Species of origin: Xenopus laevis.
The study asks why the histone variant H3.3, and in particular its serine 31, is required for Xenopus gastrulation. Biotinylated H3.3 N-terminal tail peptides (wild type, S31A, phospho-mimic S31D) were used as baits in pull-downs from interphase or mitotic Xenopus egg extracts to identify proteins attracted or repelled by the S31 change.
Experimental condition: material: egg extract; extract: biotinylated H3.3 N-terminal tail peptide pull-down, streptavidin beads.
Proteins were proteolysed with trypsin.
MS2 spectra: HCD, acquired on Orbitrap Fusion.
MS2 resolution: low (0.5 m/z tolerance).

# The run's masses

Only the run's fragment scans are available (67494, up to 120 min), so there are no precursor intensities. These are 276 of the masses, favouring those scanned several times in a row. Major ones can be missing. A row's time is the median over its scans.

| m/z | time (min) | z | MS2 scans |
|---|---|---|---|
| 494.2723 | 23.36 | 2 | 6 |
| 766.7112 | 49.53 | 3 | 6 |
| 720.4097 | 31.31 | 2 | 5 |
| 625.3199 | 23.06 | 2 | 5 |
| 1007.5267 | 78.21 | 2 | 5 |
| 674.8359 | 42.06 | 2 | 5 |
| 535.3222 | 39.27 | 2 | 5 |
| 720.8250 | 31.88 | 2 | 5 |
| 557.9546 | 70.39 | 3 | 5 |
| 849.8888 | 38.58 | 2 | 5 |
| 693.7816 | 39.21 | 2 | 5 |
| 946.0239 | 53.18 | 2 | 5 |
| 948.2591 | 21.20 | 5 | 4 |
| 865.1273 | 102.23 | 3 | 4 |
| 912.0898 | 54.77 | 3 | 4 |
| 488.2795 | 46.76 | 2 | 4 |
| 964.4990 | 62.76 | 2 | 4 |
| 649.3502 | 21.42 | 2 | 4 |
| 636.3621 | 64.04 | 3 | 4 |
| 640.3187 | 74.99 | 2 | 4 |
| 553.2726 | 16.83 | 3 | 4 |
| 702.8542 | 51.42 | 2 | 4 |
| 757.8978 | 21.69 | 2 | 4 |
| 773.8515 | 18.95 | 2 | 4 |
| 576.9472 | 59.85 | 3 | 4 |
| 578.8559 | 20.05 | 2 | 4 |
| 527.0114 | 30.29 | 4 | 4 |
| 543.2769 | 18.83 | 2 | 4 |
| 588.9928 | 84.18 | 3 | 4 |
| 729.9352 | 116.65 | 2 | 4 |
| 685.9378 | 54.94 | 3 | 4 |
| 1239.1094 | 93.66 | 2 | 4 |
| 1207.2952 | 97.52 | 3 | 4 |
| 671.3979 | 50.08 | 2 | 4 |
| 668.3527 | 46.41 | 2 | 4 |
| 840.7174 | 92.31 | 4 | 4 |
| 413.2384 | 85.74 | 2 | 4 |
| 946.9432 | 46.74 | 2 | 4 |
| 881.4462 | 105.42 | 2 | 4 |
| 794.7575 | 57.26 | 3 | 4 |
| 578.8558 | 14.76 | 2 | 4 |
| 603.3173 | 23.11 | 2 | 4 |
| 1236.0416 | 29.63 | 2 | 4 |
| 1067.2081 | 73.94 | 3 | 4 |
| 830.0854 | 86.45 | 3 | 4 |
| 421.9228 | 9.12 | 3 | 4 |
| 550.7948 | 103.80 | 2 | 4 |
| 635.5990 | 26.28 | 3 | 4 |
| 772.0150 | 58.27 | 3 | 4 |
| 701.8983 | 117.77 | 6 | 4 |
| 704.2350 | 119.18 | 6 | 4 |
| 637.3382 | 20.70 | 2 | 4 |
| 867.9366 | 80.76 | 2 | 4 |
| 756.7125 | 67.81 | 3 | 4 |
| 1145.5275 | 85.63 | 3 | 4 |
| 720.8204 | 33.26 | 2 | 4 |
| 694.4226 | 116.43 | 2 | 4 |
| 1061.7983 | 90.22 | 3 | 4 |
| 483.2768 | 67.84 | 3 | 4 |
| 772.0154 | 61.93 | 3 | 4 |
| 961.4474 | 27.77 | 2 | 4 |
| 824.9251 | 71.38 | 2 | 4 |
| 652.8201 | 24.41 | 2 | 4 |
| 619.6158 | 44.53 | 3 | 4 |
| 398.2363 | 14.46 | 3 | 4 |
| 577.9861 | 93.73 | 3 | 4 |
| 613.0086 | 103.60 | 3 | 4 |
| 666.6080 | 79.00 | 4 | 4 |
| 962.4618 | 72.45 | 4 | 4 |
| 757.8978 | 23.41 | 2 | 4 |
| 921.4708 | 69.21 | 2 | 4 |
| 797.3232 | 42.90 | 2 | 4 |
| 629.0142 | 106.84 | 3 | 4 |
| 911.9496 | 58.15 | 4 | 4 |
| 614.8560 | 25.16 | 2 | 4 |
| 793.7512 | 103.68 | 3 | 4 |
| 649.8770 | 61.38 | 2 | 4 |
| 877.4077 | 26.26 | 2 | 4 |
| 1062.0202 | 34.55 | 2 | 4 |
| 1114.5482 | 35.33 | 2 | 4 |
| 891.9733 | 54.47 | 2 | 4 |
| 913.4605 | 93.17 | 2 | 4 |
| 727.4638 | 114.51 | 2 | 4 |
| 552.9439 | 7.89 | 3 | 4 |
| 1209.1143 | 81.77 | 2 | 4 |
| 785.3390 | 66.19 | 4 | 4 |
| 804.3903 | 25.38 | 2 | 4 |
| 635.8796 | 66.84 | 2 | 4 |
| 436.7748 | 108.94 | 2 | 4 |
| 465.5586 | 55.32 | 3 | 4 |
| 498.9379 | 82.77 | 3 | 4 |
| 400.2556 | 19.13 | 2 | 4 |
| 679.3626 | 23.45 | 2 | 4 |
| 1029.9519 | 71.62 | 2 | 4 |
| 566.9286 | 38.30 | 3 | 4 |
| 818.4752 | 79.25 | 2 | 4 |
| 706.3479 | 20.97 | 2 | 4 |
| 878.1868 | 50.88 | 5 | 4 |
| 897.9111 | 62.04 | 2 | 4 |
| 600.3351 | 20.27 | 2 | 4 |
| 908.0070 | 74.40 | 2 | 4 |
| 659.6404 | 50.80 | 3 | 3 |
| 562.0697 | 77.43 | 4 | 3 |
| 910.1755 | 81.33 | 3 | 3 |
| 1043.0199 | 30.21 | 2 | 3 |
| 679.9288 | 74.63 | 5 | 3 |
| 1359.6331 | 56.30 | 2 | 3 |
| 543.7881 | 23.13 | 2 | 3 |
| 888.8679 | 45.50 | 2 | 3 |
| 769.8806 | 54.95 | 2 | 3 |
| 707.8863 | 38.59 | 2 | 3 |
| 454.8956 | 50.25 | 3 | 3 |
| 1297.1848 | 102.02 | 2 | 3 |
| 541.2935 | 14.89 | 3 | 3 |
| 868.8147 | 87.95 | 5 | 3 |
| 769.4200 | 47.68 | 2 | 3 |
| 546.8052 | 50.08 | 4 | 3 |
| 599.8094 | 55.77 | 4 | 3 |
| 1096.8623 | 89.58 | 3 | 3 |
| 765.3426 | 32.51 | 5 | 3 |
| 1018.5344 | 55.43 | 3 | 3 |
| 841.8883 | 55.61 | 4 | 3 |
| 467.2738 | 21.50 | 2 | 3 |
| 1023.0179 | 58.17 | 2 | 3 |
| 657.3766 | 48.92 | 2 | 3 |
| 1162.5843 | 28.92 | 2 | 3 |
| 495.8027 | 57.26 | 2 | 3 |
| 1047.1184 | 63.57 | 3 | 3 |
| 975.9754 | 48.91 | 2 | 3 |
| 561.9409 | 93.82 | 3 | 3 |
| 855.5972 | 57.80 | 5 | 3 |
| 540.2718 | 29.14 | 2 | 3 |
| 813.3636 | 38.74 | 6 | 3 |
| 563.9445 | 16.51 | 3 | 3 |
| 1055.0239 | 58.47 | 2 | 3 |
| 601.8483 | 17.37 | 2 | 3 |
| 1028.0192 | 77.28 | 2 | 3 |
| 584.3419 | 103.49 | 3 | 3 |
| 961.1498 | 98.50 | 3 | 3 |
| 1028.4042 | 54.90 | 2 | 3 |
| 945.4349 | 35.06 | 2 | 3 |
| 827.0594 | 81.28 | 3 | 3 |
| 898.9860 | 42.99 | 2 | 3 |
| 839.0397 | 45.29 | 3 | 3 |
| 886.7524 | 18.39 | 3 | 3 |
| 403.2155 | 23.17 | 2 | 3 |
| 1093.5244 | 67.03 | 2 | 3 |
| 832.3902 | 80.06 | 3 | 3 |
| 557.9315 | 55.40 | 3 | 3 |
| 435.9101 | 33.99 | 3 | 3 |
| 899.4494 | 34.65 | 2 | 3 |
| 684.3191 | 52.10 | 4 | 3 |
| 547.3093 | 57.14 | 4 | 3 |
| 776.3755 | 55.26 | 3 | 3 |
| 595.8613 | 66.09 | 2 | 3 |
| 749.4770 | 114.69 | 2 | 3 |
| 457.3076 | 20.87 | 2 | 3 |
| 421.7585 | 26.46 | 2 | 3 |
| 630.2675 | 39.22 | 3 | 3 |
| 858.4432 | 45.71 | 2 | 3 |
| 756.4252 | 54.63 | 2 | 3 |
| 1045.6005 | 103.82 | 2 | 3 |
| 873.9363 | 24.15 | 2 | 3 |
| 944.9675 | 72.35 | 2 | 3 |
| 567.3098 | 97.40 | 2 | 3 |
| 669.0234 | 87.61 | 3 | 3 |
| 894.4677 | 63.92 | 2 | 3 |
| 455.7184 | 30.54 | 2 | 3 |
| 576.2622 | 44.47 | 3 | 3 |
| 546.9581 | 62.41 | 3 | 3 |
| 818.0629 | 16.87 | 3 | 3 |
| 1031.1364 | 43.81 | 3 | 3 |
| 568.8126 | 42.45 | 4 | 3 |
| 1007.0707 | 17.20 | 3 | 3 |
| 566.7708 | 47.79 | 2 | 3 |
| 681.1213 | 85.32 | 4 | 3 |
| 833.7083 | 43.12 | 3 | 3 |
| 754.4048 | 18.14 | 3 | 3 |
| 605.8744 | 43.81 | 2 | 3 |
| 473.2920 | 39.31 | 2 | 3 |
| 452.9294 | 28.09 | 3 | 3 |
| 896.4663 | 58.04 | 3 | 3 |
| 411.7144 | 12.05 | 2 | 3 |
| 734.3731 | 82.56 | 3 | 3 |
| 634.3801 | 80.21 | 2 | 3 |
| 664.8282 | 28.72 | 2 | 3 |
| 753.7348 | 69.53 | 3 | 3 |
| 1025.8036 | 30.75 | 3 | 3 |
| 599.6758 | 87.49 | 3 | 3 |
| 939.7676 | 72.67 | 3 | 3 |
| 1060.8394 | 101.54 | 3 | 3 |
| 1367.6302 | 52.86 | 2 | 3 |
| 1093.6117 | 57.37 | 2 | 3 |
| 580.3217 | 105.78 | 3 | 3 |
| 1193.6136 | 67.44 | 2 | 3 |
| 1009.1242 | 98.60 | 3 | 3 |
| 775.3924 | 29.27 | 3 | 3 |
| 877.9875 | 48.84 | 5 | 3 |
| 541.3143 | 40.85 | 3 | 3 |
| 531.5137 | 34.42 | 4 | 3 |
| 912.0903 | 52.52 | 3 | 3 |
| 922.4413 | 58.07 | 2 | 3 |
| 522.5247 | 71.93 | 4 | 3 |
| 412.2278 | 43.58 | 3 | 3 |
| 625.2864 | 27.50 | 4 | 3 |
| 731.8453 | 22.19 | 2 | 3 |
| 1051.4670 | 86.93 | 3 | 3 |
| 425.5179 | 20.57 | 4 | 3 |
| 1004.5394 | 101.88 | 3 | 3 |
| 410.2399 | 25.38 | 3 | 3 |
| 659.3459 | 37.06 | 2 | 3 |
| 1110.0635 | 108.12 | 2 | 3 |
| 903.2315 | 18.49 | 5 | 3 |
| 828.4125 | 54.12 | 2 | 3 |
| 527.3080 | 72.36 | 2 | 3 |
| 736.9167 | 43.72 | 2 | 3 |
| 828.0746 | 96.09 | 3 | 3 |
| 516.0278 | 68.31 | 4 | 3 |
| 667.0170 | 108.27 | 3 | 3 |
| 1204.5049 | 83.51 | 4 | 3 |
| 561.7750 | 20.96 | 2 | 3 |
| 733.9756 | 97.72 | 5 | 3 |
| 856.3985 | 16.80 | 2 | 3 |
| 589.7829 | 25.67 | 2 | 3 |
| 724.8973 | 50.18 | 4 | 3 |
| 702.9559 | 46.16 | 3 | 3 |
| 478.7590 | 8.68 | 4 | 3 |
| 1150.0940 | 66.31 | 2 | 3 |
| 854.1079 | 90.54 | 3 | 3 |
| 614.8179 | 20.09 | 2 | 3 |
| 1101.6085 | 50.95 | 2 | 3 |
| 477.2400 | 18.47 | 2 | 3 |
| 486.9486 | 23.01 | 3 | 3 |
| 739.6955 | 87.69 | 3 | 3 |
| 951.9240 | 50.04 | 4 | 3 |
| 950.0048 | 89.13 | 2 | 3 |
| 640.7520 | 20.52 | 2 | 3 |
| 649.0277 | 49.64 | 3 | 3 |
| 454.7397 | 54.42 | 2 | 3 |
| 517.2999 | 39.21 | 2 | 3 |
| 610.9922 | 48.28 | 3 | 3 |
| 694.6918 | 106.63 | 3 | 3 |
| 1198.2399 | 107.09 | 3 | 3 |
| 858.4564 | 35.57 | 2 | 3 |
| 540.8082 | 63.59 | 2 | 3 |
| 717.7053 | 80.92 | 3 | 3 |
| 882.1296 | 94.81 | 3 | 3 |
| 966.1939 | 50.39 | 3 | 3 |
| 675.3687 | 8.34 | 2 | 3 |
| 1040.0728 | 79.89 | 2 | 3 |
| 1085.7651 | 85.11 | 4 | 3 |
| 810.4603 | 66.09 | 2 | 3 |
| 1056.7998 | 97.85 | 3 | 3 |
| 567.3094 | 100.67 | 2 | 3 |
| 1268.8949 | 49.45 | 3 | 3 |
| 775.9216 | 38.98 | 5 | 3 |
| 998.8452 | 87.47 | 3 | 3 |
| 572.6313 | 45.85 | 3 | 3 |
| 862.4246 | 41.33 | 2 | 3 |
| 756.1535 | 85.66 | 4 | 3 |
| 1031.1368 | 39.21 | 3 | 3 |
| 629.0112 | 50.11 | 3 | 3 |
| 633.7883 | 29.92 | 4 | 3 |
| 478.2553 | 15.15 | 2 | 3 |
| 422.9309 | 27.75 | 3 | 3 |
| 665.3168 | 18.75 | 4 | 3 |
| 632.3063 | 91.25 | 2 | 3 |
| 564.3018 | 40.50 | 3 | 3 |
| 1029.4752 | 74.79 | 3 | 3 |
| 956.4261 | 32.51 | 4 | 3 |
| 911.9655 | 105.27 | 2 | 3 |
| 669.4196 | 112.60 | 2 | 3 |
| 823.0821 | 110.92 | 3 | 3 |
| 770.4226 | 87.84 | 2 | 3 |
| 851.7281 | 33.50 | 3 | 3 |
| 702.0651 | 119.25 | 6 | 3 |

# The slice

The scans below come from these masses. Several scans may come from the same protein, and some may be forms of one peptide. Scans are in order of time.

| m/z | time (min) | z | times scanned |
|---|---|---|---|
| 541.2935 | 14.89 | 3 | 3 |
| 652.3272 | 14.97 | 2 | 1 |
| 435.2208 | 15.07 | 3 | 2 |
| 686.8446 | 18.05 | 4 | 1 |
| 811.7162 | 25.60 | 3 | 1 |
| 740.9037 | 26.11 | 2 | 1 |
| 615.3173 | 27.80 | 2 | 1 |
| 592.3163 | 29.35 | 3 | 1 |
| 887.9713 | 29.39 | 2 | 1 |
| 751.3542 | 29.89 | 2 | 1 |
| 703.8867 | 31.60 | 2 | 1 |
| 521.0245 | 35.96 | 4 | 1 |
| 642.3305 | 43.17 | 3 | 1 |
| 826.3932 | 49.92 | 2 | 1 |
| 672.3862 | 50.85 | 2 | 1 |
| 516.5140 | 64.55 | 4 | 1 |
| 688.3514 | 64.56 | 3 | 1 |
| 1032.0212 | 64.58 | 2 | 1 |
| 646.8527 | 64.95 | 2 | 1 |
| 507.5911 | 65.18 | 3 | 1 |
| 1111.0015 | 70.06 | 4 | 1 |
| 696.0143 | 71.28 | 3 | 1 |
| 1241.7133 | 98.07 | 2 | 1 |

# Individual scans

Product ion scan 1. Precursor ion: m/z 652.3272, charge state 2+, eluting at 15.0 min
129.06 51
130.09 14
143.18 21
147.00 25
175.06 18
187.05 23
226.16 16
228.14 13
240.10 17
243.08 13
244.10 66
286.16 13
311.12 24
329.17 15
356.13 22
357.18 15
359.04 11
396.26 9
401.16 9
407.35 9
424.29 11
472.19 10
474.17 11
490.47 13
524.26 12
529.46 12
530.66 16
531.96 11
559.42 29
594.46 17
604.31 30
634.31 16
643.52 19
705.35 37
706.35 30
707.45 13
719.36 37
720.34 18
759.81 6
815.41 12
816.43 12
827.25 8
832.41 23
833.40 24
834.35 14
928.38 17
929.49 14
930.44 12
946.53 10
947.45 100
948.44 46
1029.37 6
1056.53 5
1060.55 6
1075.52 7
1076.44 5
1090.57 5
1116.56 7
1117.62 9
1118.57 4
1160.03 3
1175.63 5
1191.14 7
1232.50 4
Possible identities:
#1 ADGIDIDTEAKR - 0.99
Fragment assignments:
175.06: y1
604.31: y5
719.36: y6
832.41: y7
947.45: y8
474.17: y8^2
1060.55: y9
1117.62: y10
559.42: y10^2
1232.50: y11
187.05: b2
244.10: b3
472.19: b5
286.16: y2-17
356.13: y3-18
815.41: y7-17
329.17: a4
643.52: precursor-18^2
720.34: y6 isotope
948.44: y8 isotope
1118.57: y10 isotope

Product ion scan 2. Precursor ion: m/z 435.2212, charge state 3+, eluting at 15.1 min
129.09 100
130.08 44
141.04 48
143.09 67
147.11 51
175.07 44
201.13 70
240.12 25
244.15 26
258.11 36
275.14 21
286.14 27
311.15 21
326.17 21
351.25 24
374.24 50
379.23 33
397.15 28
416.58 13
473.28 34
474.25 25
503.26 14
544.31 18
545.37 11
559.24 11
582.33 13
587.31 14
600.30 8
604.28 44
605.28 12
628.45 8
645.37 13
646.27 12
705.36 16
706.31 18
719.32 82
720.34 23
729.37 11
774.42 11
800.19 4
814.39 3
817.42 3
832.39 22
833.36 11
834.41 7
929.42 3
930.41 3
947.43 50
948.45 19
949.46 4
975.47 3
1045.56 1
The same neutral mass as scan 1, in a different charge state and at about the same time. Shared peaks include scan 1's b3, y1, y5, y6, y7, y8 and y10^2.
Possible identities:
#1 ADGIDIDTEAKR - 0.99
Fragment assignments:
175.07: y1
374.24: y3
503.26: y4
604.28: y5
719.32: y6
832.39: y7
416.58: y7^2
947.43: y8
559.24: y10^2
244.15: b3
930.41: b9
286.14: y2-17
587.31: y5-17
814.39: y7-18
929.42: y8-18
605.28: y5 isotope
720.34: y6 isotope
833.36: y7 isotope
948.45: y8 isotope

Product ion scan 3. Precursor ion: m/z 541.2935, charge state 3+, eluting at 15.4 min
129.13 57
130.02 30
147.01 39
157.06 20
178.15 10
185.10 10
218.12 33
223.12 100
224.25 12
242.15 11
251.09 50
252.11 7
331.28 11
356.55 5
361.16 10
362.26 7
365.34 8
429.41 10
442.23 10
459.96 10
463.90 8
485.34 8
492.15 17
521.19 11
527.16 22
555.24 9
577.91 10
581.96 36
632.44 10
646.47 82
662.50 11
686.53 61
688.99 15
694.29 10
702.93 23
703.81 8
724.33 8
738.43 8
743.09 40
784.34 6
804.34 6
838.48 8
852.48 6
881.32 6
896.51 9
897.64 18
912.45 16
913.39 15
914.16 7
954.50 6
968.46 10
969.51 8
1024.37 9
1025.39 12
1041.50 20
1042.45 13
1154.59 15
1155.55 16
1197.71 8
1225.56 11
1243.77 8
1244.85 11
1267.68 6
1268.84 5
Possible identities:
#1 HIQLAVRNDDELAK - 0.99
Fragment assignments:
147.01: y1
218.12: y2
331.28: y3
804.34: y7
1243.77: y11
686.53: y12^2
743.09: y13^2
251.09: b2
492.15: b4
662.50: b6
581.96: b10^2
646.47: b11^2
702.93: b12^2
738.43: b13^2
129.13: y1-18
442.23: y4-18
521.19: y9-18^2
361.16: b3-18
223.12: a2

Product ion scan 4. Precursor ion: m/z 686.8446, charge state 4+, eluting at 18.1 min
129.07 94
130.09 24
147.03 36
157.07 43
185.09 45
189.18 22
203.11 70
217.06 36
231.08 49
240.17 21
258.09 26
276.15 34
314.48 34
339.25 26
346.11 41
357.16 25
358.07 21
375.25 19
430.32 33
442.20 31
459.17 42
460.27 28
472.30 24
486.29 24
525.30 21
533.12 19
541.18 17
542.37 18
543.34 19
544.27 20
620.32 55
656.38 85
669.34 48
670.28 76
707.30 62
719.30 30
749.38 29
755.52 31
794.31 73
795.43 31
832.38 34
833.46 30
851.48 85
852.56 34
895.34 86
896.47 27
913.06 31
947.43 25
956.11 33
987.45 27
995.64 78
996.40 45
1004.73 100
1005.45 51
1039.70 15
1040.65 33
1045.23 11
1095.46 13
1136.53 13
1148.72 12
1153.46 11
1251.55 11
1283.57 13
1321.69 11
Possible identities:
#1 ALKETLVGGSSGFSKENGSTSSSSAVEK - 0.99
Fragment assignments:
147.03: y1
276.15: y2
375.25: y3
533.12: y5
620.32: y6
707.30: y7
794.31: y8
895.34: y9
1153.46: y12
749.38: y15^2
851.48: y17^2
995.64: y21^2
1045.23: y22^2
185.09: b2
442.20: b4
543.34: b5
656.38: b6
755.52: b7
129.07: y1-18
258.09: y2-18
357.16: y3-18
1136.53: y12-17
525.30: b5-18
157.07: a2 or b3^2
795.43: y8 isotope
896.47: y9 isotope

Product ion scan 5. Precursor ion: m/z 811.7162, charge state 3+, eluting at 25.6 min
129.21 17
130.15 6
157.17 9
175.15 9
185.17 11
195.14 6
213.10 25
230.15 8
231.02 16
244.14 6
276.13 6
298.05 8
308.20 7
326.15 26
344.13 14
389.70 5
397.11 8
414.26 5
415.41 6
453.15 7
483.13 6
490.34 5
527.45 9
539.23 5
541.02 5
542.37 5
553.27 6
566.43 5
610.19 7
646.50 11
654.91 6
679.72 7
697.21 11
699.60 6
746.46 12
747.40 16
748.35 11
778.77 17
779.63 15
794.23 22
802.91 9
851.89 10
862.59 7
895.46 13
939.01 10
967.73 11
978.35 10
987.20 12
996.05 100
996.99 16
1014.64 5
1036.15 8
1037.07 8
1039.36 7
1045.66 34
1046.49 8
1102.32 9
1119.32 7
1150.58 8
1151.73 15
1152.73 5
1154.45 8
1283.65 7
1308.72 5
Against scan 4, this peptide measures about 311.22 Da lighter. Shared peaks include scan 4's y2, y8, y17^2, y21^2 and y22^2.
Possible identities:
#1 ETLVGGSSGFSKEN[Deamidated]GSTSSSSAVEK - 0.95
Fragment assignments:
276.13: y2
794.23: y8
1039.36: y11
1154.45: y12
1283.65: y13
851.89: y17^2
939.01: y19^2
967.73: y20^2
996.05: y21^2
1045.66: y22^2
1102.32: y23^2
231.02: b2
344.13: b3
1150.58: b12
213.10: b2-18
326.15: b3-18
539.23: b6-18
895.46: y9 or y18^2

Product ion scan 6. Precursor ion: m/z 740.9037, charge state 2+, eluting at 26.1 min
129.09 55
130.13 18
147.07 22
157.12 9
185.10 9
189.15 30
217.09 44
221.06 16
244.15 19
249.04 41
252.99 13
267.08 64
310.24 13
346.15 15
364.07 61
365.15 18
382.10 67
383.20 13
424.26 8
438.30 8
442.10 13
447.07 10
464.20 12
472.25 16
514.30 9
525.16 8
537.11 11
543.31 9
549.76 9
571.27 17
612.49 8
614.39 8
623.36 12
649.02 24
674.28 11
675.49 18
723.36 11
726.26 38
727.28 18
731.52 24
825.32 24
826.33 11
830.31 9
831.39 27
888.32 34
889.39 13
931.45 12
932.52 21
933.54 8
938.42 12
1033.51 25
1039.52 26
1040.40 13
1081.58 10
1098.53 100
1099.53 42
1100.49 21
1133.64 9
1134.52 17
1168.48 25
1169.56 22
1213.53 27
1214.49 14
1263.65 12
Relative to scan 4, this peptide measures about 1263.56 Da lighter. Recurring here: that scan's b2, b4, b5 and y1.
Possible identities:
#1 ALKETLVGGSSGFSK - 0.99
Fragment assignments:
147.07: y1
438.30: y4
525.16: y5
726.26: y8
825.32: y9
938.42: y10
1039.52: y11
1168.48: y12
649.02: y13^2
185.10: b2
442.10: b4
543.31: b5
129.09: y1-18
217.09: y2-17
424.26: b4-18
157.12: a2
364.07: y8^2 or y3-17
727.28: y8 isotope
826.33: y9 isotope
1040.40: y11 isotope
1169.56: y12 isotope

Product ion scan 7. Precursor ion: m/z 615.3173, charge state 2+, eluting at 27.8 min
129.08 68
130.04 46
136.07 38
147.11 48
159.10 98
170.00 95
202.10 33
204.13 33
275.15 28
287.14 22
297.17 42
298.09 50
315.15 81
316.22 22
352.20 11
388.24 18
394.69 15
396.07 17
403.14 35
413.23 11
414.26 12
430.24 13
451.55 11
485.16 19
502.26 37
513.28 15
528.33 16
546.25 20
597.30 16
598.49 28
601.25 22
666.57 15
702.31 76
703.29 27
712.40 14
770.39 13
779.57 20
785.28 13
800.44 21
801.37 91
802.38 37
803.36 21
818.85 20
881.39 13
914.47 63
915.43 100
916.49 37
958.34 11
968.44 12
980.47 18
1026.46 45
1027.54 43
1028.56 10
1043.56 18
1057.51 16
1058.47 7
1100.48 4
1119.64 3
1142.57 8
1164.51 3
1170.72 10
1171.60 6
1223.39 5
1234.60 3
Possible identities:
#1 WQDAQVNLQK - 0.99
Fragment assignments:
147.11: y1
275.15: y2
388.24: y3
502.26: y4
800.44: y7
915.43: y8
1043.56: y9
315.15: b2
430.24: b3
129.08: y1-18
485.16: y4-17
712.40: y6-17
513.28: y9-18^2
297.17: b2-18
298.09: b2-17
413.23: b3-17
287.14: a2
601.25: y5 or a5
916.49: y8 isotope

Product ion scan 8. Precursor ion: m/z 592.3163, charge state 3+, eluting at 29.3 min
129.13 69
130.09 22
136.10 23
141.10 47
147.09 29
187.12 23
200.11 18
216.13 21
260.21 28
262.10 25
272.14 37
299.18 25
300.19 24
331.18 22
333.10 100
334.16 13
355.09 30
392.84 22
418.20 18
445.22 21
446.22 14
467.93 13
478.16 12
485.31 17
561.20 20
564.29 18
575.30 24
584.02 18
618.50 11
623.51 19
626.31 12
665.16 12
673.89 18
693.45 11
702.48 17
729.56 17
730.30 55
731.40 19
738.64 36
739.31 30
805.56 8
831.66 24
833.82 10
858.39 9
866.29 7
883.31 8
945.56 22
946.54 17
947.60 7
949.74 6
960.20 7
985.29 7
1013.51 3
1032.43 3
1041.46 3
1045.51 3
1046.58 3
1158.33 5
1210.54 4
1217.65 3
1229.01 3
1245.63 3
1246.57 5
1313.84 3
Possible identities:
#1 LWETSNVSKPSATNLK - 0.99
Fragment assignments:
147.09: y1
260.21: y2
730.30: y7
858.39: y8
945.56: y9
1245.63: y12
623.51: y12^2
673.89: y13^2
738.64: y14^2
831.66: y15^2
1045.51: b9
129.13: y1-18
729.56: y14-18^2
272.14: a2

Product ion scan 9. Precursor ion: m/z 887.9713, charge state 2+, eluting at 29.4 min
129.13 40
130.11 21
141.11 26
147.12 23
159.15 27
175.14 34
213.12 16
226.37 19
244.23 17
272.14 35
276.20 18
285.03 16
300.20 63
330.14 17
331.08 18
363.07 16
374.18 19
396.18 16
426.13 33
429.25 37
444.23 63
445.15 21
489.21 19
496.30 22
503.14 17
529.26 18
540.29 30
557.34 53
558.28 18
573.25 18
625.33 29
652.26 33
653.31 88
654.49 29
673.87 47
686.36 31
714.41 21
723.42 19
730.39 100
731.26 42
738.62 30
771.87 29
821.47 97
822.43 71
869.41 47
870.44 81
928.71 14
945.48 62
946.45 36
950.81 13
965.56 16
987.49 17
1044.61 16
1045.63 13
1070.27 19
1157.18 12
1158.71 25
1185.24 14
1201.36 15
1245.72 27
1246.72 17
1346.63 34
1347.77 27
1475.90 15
The same neutral mass as scan 8, in a different charge state and at about the same time. The peaks in common include that scan's y1, y7, y9, y12, y13^2 and y14^2.
Possible identities:
#1 LWETSNVSKPSATNLK - 0.99
Fragment assignments:
147.12: y1
374.18: y3
730.39: y7
945.48: y9
1044.61: y10
1158.71: y11
1245.72: y12
1346.63: y13
673.87: y13^2
1475.90: y14
738.62: y14^2
300.20: b2
429.25: b3
129.13: y1-18
529.26: y5-17
714.41: b6-17
272.14: a2
159.15: imm(W)
946.45: y9 isotope
1246.72: y12 isotope
1347.77: y13 isotope

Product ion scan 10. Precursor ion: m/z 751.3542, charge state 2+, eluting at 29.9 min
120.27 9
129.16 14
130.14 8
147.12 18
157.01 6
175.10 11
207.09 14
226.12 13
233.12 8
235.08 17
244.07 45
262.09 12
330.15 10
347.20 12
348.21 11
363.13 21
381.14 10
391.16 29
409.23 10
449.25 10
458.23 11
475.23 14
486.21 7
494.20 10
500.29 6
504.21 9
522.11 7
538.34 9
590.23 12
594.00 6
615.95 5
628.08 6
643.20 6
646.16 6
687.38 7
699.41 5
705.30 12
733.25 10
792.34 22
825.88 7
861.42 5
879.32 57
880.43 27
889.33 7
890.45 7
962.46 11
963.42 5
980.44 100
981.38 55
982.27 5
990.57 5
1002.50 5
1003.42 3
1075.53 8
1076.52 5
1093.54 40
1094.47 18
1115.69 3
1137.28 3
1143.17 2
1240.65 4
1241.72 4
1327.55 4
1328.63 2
Possible identities:
#1 SSSFLTSSDDQTVK - 0.99
Fragment assignments:
147.12: y1
347.20: y3
475.23: y4
590.23: y5
705.30: y6
792.34: y7
879.32: y8
980.44: y9
1093.54: y10
1240.65: y11
175.10: b2
262.09: b3
409.23: b4
522.11: b5
129.16: y1-18
330.15: y3-17
458.23: y4-17
687.38: y6-18
861.42: y8-18
962.46: y9-18
1075.53: y10-18
538.34: y10-18^2
157.01: b2-18
244.07: b3-18
391.16: b4-18
504.21: b5-18
381.14: a4
494.20: a5
880.43: y8 isotope
981.38: y9 isotope
1094.47: y10 isotope

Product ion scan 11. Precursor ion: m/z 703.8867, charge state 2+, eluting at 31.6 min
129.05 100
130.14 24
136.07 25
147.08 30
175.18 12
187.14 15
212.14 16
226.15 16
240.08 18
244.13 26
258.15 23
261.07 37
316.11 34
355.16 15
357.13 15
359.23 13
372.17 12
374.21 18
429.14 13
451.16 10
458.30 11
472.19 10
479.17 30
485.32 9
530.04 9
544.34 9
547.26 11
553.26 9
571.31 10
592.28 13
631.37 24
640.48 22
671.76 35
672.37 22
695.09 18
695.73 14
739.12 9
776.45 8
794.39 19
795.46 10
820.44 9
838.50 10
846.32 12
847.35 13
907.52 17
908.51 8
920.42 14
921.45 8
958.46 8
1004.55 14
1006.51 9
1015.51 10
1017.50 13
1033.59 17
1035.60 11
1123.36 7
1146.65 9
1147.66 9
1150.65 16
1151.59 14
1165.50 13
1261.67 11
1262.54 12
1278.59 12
Possible identities:
#1 KQDQLYSGLLNK - 0.99
Fragment assignments:
147.08: y1
261.07: y2
374.21: y3
544.34: y5
631.37: y6
316.11: y6^2
794.39: y7
907.52: y8
1035.60: y9
1150.65: y10
1278.59: y11
372.17: b3
920.42: b8
1033.59: b9
1146.65: b10
129.05: y1-18
244.13: y2-17
1261.67: y11-17
240.08: b2-17
355.16: b3-17
846.32: b7-17
1015.51: b9-18
472.19: a4
776.45: b6 or y7-18
695.09: precursor-18^2
136.07: imm(Y)
795.46: y7 isotope
908.51: y8 isotope
921.45: b8 isotope
1151.59: y10 isotope

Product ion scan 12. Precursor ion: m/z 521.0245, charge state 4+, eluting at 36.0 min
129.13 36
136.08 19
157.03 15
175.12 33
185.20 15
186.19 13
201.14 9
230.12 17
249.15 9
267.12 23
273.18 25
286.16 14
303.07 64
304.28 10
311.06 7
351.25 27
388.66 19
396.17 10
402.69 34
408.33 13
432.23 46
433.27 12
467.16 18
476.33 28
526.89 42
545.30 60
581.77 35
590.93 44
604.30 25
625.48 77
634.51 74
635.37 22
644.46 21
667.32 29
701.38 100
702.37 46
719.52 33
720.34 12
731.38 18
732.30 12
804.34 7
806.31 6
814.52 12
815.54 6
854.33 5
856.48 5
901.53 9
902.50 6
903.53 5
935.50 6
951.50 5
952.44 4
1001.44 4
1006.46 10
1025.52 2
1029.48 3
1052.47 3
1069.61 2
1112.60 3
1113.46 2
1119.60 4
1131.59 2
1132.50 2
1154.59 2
Possible identities:
#1 HEEAISHFTQSIGVIEKR - 0.99
Fragment assignments:
175.12: y1
303.07: y2
432.23: y3
545.30: y4
273.18: y4^2
644.46: y5
701.38: y6
351.25: y6^2
814.52: y7
901.53: y8
1029.48: y9
267.12: b2
396.17: b3
467.16: b4
667.32: b6
804.34: b7
402.69: b7^2
951.50: b8
476.33: b8^2
1052.47: b9
526.89: b9^2
590.93: b10^2
634.51: b11^2
719.52: b13^2
157.03: y1-18
286.16: y2-17
1112.60: y10-18
249.15: b2-18
581.77: b10-18^2
625.48: b11-18^2
433.27: y3 isotope
702.37: y6 isotope
815.54: y7 isotope
902.50: y8 isotope
1113.46: y10-18 isotope

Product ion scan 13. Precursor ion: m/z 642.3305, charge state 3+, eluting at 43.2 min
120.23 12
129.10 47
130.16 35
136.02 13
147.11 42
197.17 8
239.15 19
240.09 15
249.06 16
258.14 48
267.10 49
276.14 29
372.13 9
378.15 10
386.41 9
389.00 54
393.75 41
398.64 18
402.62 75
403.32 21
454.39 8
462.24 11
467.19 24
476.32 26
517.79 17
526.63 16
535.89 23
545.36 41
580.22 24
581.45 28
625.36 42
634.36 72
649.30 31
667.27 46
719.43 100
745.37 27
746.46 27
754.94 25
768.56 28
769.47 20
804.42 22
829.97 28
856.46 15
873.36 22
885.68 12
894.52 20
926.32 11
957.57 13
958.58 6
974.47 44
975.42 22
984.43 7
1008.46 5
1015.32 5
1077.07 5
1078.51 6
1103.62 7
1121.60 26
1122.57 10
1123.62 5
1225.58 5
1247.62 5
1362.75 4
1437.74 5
Compared with scan 12, this peptide measures about 156.10 Da lighter. Recurring here: scan 12's b4, b6, b7, b7^2, b8^2, b9^2, b11^2 and b13^2. Moved by the same mass: scan 12's y2 to 147.11 (y1 here), y3 to 276.14 (y2 here), y6 to 545.36 (y5 here), y8 to 745.37 (y7 here), y9 to 873.36 (y8 here).
Possible identities:
#1 HEEAISHFTQSIGVIEK - 0.99
Fragment assignments:
147.11: y1
276.14: y2
545.36: y5
745.37: y7
873.36: y8
974.47: y9
1121.60: y10
829.97: y15^2
894.52: y16^2
267.10: b2
467.19: b4
580.22: b5
667.27: b6
804.42: b7
402.62: b7^2
476.32: b8^2
526.63: b9^2
634.36: b11^2
1437.74: b13
719.43: b13^2
129.10: y1-18
258.14: y2-18
372.13: y3-17
856.46: y8-17
1103.62: y10-18
885.68: y16-18^2
249.06: b2-18
378.15: b3-18
649.30: b6-18
517.79: b9-18^2
625.36: b11-18^2
1362.75: b12-18
239.15: a2
120.23: imm(F)
975.42: y9 isotope
1122.57: y10 isotope

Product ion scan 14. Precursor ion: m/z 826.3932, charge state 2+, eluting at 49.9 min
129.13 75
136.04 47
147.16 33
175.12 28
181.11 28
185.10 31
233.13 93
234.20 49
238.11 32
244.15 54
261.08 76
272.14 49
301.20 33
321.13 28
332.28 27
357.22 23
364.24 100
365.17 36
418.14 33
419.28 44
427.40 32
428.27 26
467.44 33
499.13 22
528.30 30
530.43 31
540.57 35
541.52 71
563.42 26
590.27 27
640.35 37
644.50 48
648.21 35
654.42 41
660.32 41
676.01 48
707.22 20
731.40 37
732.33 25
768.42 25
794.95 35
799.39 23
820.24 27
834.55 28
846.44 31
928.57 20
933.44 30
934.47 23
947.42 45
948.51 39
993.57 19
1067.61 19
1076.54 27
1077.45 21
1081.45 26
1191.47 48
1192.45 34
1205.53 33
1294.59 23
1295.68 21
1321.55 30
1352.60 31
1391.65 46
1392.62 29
Possible identities:
#1 LFAEDETDALQNASK - 0.99
Fragment assignments:
147.16: y1
419.28: y4
660.32: y6
731.40: y7
846.44: y8
947.42: y9
1076.54: y10
1191.47: y11
1391.65: y13
261.08: b2
332.28: b3
129.13: y1-18
357.22: y7-18^2
233.13: a2
1077.45: y10 isotope
1192.45: y11 isotope
1392.62: y13 isotope

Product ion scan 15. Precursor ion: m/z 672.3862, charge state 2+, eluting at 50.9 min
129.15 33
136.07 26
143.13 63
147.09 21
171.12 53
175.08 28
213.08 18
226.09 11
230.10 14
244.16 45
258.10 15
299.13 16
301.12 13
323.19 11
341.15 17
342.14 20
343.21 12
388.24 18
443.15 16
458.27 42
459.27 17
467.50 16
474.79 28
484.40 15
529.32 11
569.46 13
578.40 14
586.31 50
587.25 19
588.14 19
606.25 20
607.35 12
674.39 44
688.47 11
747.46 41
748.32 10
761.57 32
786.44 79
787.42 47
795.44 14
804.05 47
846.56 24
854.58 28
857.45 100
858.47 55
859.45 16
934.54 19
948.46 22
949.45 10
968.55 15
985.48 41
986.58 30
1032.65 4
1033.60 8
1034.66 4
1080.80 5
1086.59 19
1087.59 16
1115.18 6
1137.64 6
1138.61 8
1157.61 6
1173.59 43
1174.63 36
Possible identities:
#1 AVSTQALSGAGLLR - 0.99
Fragment assignments:
175.08: y1
458.27: y4
529.32: y5
586.31: y6
786.44: y8
857.45: y9
985.48: y10
1086.59: y11
1173.59: y12
171.12: b2
258.10: b3
968.55: y10-17
484.40: y10-18^2
341.15: b4-18
143.13: a2
230.10: a3
459.27: y4 isotope
587.25: y6 isotope
787.42: y8 isotope
858.47: y9 isotope
986.58: y10 isotope
1087.59: y11 isotope
1174.63: y12 isotope

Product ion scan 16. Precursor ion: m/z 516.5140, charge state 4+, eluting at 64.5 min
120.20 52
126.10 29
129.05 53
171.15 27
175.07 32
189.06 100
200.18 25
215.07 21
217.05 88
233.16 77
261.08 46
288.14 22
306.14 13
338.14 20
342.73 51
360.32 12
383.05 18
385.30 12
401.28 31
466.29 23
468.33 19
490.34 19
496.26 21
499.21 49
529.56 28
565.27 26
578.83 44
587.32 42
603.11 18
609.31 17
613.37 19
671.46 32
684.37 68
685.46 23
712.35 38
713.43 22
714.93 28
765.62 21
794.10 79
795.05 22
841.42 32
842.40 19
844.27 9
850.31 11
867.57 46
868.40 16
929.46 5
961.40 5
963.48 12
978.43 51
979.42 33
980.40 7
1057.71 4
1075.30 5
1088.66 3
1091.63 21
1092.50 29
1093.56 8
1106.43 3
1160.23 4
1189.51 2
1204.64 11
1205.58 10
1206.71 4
Possible identities:
#1 SELFGTSHLIHEFVQYR - 0.99
Fragment assignments:
175.07: y1
338.14: y2
466.29: y3
565.27: y4
712.35: y5
841.42: y6
978.43: y7
1091.63: y8
1204.64: y9
671.46: y10^2
714.93: y11^2
765.62: y12^2
794.10: y13^2
529.56: y13^3
867.57: y14^2
578.83: y14^3
217.05: b2
961.40: y7-17
189.06: a2
603.11: y9^2 or b11-18^2
120.20: imm(F)
713.43: y5 isotope
842.40: y6 isotope
979.42: y7 isotope
1205.58: y9 isotope

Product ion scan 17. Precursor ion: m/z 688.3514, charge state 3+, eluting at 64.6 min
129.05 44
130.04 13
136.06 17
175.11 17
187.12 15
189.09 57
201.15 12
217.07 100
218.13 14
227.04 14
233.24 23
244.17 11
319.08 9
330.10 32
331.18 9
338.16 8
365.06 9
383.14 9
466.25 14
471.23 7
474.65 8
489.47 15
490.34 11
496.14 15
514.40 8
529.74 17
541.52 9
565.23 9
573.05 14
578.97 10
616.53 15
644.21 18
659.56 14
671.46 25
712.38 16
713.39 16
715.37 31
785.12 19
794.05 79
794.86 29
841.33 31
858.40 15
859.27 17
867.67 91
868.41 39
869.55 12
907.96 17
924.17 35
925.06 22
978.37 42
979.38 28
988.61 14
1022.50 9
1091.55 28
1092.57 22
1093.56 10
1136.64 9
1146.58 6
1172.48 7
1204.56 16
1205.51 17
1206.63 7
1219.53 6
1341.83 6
Same neutral mass as scan 16, in a different charge state and at about the same time. Shared peaks include scan 16's y7, y8, y9, y10^2, y11^2, y13^2, y13^3 and y14^2.
Possible identities:
#1 SELFGTSHLIHEFVQYR - 0.99
Fragment assignments:
175.11: y1
338.16: y2
466.25: y3
565.23: y4
712.38: y5
841.33: y6
978.37: y7
1091.55: y8
1204.56: y9
1341.83: y10
671.46: y10^2
715.37: y11^2
794.05: y13^2
529.74: y13^3
867.67: y14^2
924.17: y15^2
616.53: y15^3
988.61: y16^2
659.56: y16^3
217.07: b2
330.10: b3
859.27: b8
858.40: y14-18^2
189.09: a2
136.06: imm(Y)
979.38: y7 isotope
1092.57: y8 isotope

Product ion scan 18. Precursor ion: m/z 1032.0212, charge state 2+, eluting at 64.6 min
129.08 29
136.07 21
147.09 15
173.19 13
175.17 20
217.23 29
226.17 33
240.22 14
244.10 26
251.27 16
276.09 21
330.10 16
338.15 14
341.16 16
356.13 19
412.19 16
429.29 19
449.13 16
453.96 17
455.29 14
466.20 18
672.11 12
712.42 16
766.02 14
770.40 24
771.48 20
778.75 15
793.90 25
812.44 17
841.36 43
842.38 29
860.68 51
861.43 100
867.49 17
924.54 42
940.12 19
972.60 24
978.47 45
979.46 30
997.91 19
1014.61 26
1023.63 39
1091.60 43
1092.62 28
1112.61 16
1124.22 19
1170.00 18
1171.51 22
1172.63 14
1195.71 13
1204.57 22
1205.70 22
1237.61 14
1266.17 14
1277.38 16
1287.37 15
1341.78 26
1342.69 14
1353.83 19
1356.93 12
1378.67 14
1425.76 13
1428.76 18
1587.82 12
The same neutral mass as scan 16, in a different charge state and at about the same time. Shared peaks include that scan's y2, y3, y5, y6, y7, y8, y13^2 and y14^2.
Possible identities:
#1 SELFGTSHLIHEFVQYR - 0.99
Fragment assignments:
175.17: y1
338.15: y2
466.20: y3
712.42: y5
841.36: y6
978.47: y7
1091.60: y8
1341.78: y10
1428.76: y11
793.90: y13^2
867.49: y14^2
217.23: b2
330.10: b3
972.60: b9
449.13: y3-17 or a4
1204.57: y9 or b11-18
136.07: imm(Y)
842.38: y6 isotope
979.46: y7 isotope
1092.62: y8 isotope
1342.69: y10 isotope

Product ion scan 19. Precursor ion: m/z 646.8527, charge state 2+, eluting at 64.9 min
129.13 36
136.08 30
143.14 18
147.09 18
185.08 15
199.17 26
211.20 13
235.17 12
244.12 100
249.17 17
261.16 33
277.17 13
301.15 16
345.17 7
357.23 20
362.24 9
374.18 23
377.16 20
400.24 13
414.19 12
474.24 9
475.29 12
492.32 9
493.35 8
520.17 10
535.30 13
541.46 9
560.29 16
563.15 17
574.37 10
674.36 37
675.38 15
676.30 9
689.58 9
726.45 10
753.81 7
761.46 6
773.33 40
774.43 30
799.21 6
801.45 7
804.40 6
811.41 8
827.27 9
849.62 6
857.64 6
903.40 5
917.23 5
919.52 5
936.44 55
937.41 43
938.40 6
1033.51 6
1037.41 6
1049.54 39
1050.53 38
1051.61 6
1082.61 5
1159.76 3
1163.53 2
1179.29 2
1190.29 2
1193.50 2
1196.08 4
Possible identities:
#1 SGVLYVNWINK - 0.99
Fragment assignments:
147.09: y1
261.16: y2
374.18: y3
560.29: y4
674.36: y5
773.33: y6
936.44: y7
1049.54: y8
244.12: b3
357.23: b4
520.17: b5
129.13: y1-18
136.08: imm(Y)
675.38: y5 isotope

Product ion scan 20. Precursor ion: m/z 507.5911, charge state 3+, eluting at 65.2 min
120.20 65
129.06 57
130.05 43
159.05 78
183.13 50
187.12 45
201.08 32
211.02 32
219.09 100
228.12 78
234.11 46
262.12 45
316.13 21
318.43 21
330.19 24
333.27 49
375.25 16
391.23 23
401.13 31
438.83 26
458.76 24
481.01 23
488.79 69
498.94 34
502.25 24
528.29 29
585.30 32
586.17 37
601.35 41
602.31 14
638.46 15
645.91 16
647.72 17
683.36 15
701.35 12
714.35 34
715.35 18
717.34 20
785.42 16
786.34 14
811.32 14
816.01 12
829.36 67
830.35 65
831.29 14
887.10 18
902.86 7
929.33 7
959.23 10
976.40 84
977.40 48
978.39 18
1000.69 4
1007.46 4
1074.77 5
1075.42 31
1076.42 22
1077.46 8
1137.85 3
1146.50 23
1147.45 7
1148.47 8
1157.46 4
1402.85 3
Possible identities:
#1 LNFAVFDEGHMLK - 0.99
Fragment assignments:
391.23: y3
528.29: y4
585.30: y5
714.35: y6
829.36: y7
976.40: y8
488.79: y8^2
1075.42: y9
1146.50: y10
647.72: y11^2
228.12: b2
375.25: b3
129.06: y1-18
811.32: y7-18
638.46: y11-18^2
120.20: imm(F)
715.35: y6 isotope
977.40: y8 isotope
1076.42: y9 isotope
1147.45: y10 isotope

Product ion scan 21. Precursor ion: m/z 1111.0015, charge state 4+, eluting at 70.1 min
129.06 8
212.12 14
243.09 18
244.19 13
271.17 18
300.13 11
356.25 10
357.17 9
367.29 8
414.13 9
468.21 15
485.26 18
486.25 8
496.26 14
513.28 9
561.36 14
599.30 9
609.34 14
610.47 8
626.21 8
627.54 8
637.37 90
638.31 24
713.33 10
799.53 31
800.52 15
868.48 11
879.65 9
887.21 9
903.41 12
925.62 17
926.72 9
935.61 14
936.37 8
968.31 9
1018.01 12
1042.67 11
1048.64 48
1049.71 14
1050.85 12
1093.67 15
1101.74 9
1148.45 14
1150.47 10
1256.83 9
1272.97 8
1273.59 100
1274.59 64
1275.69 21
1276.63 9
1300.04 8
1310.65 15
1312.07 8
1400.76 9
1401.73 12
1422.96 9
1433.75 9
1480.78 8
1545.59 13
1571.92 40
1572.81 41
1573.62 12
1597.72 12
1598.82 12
Possible identities:
#1 LENGVLGNALEGMPEDDEEEAEKEEDPNIPSADNLDEKER selected as M+1 - 0.85
Fragment assignments:
561.36: y4
903.41: y7
1273.59: y11
637.37: y11^2
1597.72: y14
799.53: y14^2
1571.92: y27^2
243.09: b2
414.13: b4
513.28: b5
626.21: b6
868.48: b9
1300.04: b24^2
1422.96: b39^3
496.26: b5-17
609.34: b6-17
485.26: a5
1150.47: b12-17 or y20^2
1274.59: y11 isotope
1598.82: y14 isotope

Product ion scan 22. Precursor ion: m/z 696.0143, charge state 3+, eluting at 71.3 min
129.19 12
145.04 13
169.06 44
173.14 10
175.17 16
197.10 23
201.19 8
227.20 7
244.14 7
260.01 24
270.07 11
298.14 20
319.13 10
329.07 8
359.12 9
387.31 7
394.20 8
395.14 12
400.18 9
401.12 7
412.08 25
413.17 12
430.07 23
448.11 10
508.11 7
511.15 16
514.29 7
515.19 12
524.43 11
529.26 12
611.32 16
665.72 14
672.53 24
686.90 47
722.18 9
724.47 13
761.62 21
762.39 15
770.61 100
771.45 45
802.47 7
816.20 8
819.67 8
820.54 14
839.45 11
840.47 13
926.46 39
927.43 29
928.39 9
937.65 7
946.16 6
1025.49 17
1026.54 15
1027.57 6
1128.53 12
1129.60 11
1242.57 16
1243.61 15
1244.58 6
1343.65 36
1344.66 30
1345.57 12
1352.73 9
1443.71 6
Possible identities:
#1 SGDSTVPVTNCVSDISHLVR - 0.99
Fragment assignments:
175.17: y1
387.31: y3
524.43: y4
611.32: y5
724.47: y6
839.45: y7
926.46: y8
1025.49: y9
1128.53: y10
1242.57: y11
1343.65: y12
672.53: y12^2
722.18: y13^2
770.61: y14^2
514.29: y14^3
145.04: b2
260.01: b3
448.11: b5
329.07: b4-18
430.07: b5-18
529.26: b6-18
319.13: a4
927.43: y8 isotope
1129.60: y10 isotope
1243.61: y11 isotope
1344.66: y12 isotope

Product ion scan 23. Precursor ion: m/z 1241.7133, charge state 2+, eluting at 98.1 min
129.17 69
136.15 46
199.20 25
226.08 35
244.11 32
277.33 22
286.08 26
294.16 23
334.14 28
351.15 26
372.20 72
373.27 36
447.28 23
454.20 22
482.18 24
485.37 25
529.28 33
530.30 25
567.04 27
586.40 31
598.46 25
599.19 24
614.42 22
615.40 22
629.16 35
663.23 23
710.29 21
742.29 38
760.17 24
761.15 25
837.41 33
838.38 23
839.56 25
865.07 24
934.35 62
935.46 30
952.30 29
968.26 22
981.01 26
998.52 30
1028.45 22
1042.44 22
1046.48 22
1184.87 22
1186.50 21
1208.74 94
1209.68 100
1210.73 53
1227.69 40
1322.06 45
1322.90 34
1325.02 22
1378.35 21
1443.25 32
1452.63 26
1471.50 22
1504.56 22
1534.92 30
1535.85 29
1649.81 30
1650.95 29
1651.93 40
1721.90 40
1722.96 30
Possible identities:
#1 LFEGVTIADGGVLPNIQSALLPKK selected as M+2 - 0.70
#2 LFEGVTIADGGVLPN[Deamidated]IQSALLPKK selected as M+1 - 0.15
Either deamidation, or the instrument picked a heavier isotope.
Fragment assignments (top candidate):
372.20: y3
485.37: y4
598.46: y5
1208.74: y11
1534.92: y15
1649.81: y16
968.26: y19^2
447.28: b4
129.17: y1-18
1042.44: b11-18
1535.85: y15 isotope
1650.95: y16 isotope

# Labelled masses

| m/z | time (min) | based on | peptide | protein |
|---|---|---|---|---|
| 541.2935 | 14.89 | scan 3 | HIQLAVRNDDELAK | h2ac1.S |
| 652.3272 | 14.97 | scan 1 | ADGIDIDTEAKR | Histone-binding protein N1/N2 (P06180) |
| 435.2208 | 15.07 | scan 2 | ADGIDIDTEAKR | Histone-binding protein N1/N2 (P06180) |
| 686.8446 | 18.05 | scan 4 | ALKETLVGGSSGFSKENGSTSSSSAVEK | Histone-binding protein N1/N2 (P06180) |
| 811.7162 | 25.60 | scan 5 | ETLVGGSSGFSKEN[Deamidated]GSTSSSSAVEK | Histone-binding protein N1/N2 (P06180) |
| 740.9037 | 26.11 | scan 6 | ALKETLVGGSSGFSK | Histone-binding protein N1/N2 (P06180) |
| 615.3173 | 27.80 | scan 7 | WQDAQVNLQK | snx2.L |
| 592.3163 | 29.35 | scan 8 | LWETSNVSKPSATNLK | apaf1.L |
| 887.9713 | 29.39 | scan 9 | LWETSNVSKPSATNLK | apaf1.L |
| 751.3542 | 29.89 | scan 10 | SSSFLTSSDDQTVK | apaf1.L |
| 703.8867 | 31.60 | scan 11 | KQDQLYSGLLNK | DNA helicase (A0A8J0UQA8) |
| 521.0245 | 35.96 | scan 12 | HEEAISHFTQSIGVIEKR | Histone-binding protein N1/N2 (P06180) |
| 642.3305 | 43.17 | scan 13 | HEEAISHFTQSIGVIEK | Histone-binding protein N1/N2 (P06180) |
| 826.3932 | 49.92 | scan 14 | LFAEDETDALQNASK | a variant or close relative of DNA helicase (A0A8J0UQA8) |
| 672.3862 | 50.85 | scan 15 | AVSTQALSGAGLLR | snx2.L |
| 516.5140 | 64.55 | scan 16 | SELFGTSHLIHEFVQYR | apaf1.L |
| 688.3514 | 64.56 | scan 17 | SELFGTSHLIHEFVQYR | apaf1.L |
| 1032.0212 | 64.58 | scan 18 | SELFGTSHLIHEFVQYR | apaf1.L |
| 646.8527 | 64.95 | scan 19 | SGVLYVNWINK | apaf1.L |
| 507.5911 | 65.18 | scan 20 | LNFAVFDEGHMLK | DNA helicase (A0A8J0UQA8) |
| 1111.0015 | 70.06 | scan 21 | LENGVLGNALEGMPEDDEEEAEKEEDPNIPSADNLDEKER selected as M+1 | Histone-binding protein N1/N2 (P06180) |
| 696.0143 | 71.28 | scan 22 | SGDSTVPVTNCVSDISHLVR | Histone-binding protein N1/N2 (P06180) |
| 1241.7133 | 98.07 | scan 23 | LFEGVTIADGGVLPNIQSALLPKK selected as M+2 (uncertain) | h2ac1.S |

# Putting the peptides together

- Scans 1, 2, 4, 5, 6, 12, 13, 21 and 22: 8 peptides of Histone-binding protein N1/N2 (P06180). These scans cover residues 27-38, 94-133, 415-432 and 485-532 of its 590 residues.
- Scans 3 and 23: 2 peptides of Histone H2A (h2ac1.S, Q6DKE3). These scans cover residues 83-120 of its 139 residues.
- Scans 7 and 15: 2 peptides of Sorting nexin-2 (snx2.L, A0A8J1L5E0). These scans cover residues 270-283 and 417-426 of its 523 residues.
- Scans 8, 9, 10, 16, 17, 18 and 19: 4 peptides of Apoptotic protease-activating factor 1 (apaf1.L, Q6GNU6). These scans cover residues 514-530, 590-600 and 890-919 of its 1248 residues.
- Scans 11, 14 and 20: 3 peptides of DNA helicase (LOC108710927, A0A8J0UQA8) or of its close relatives.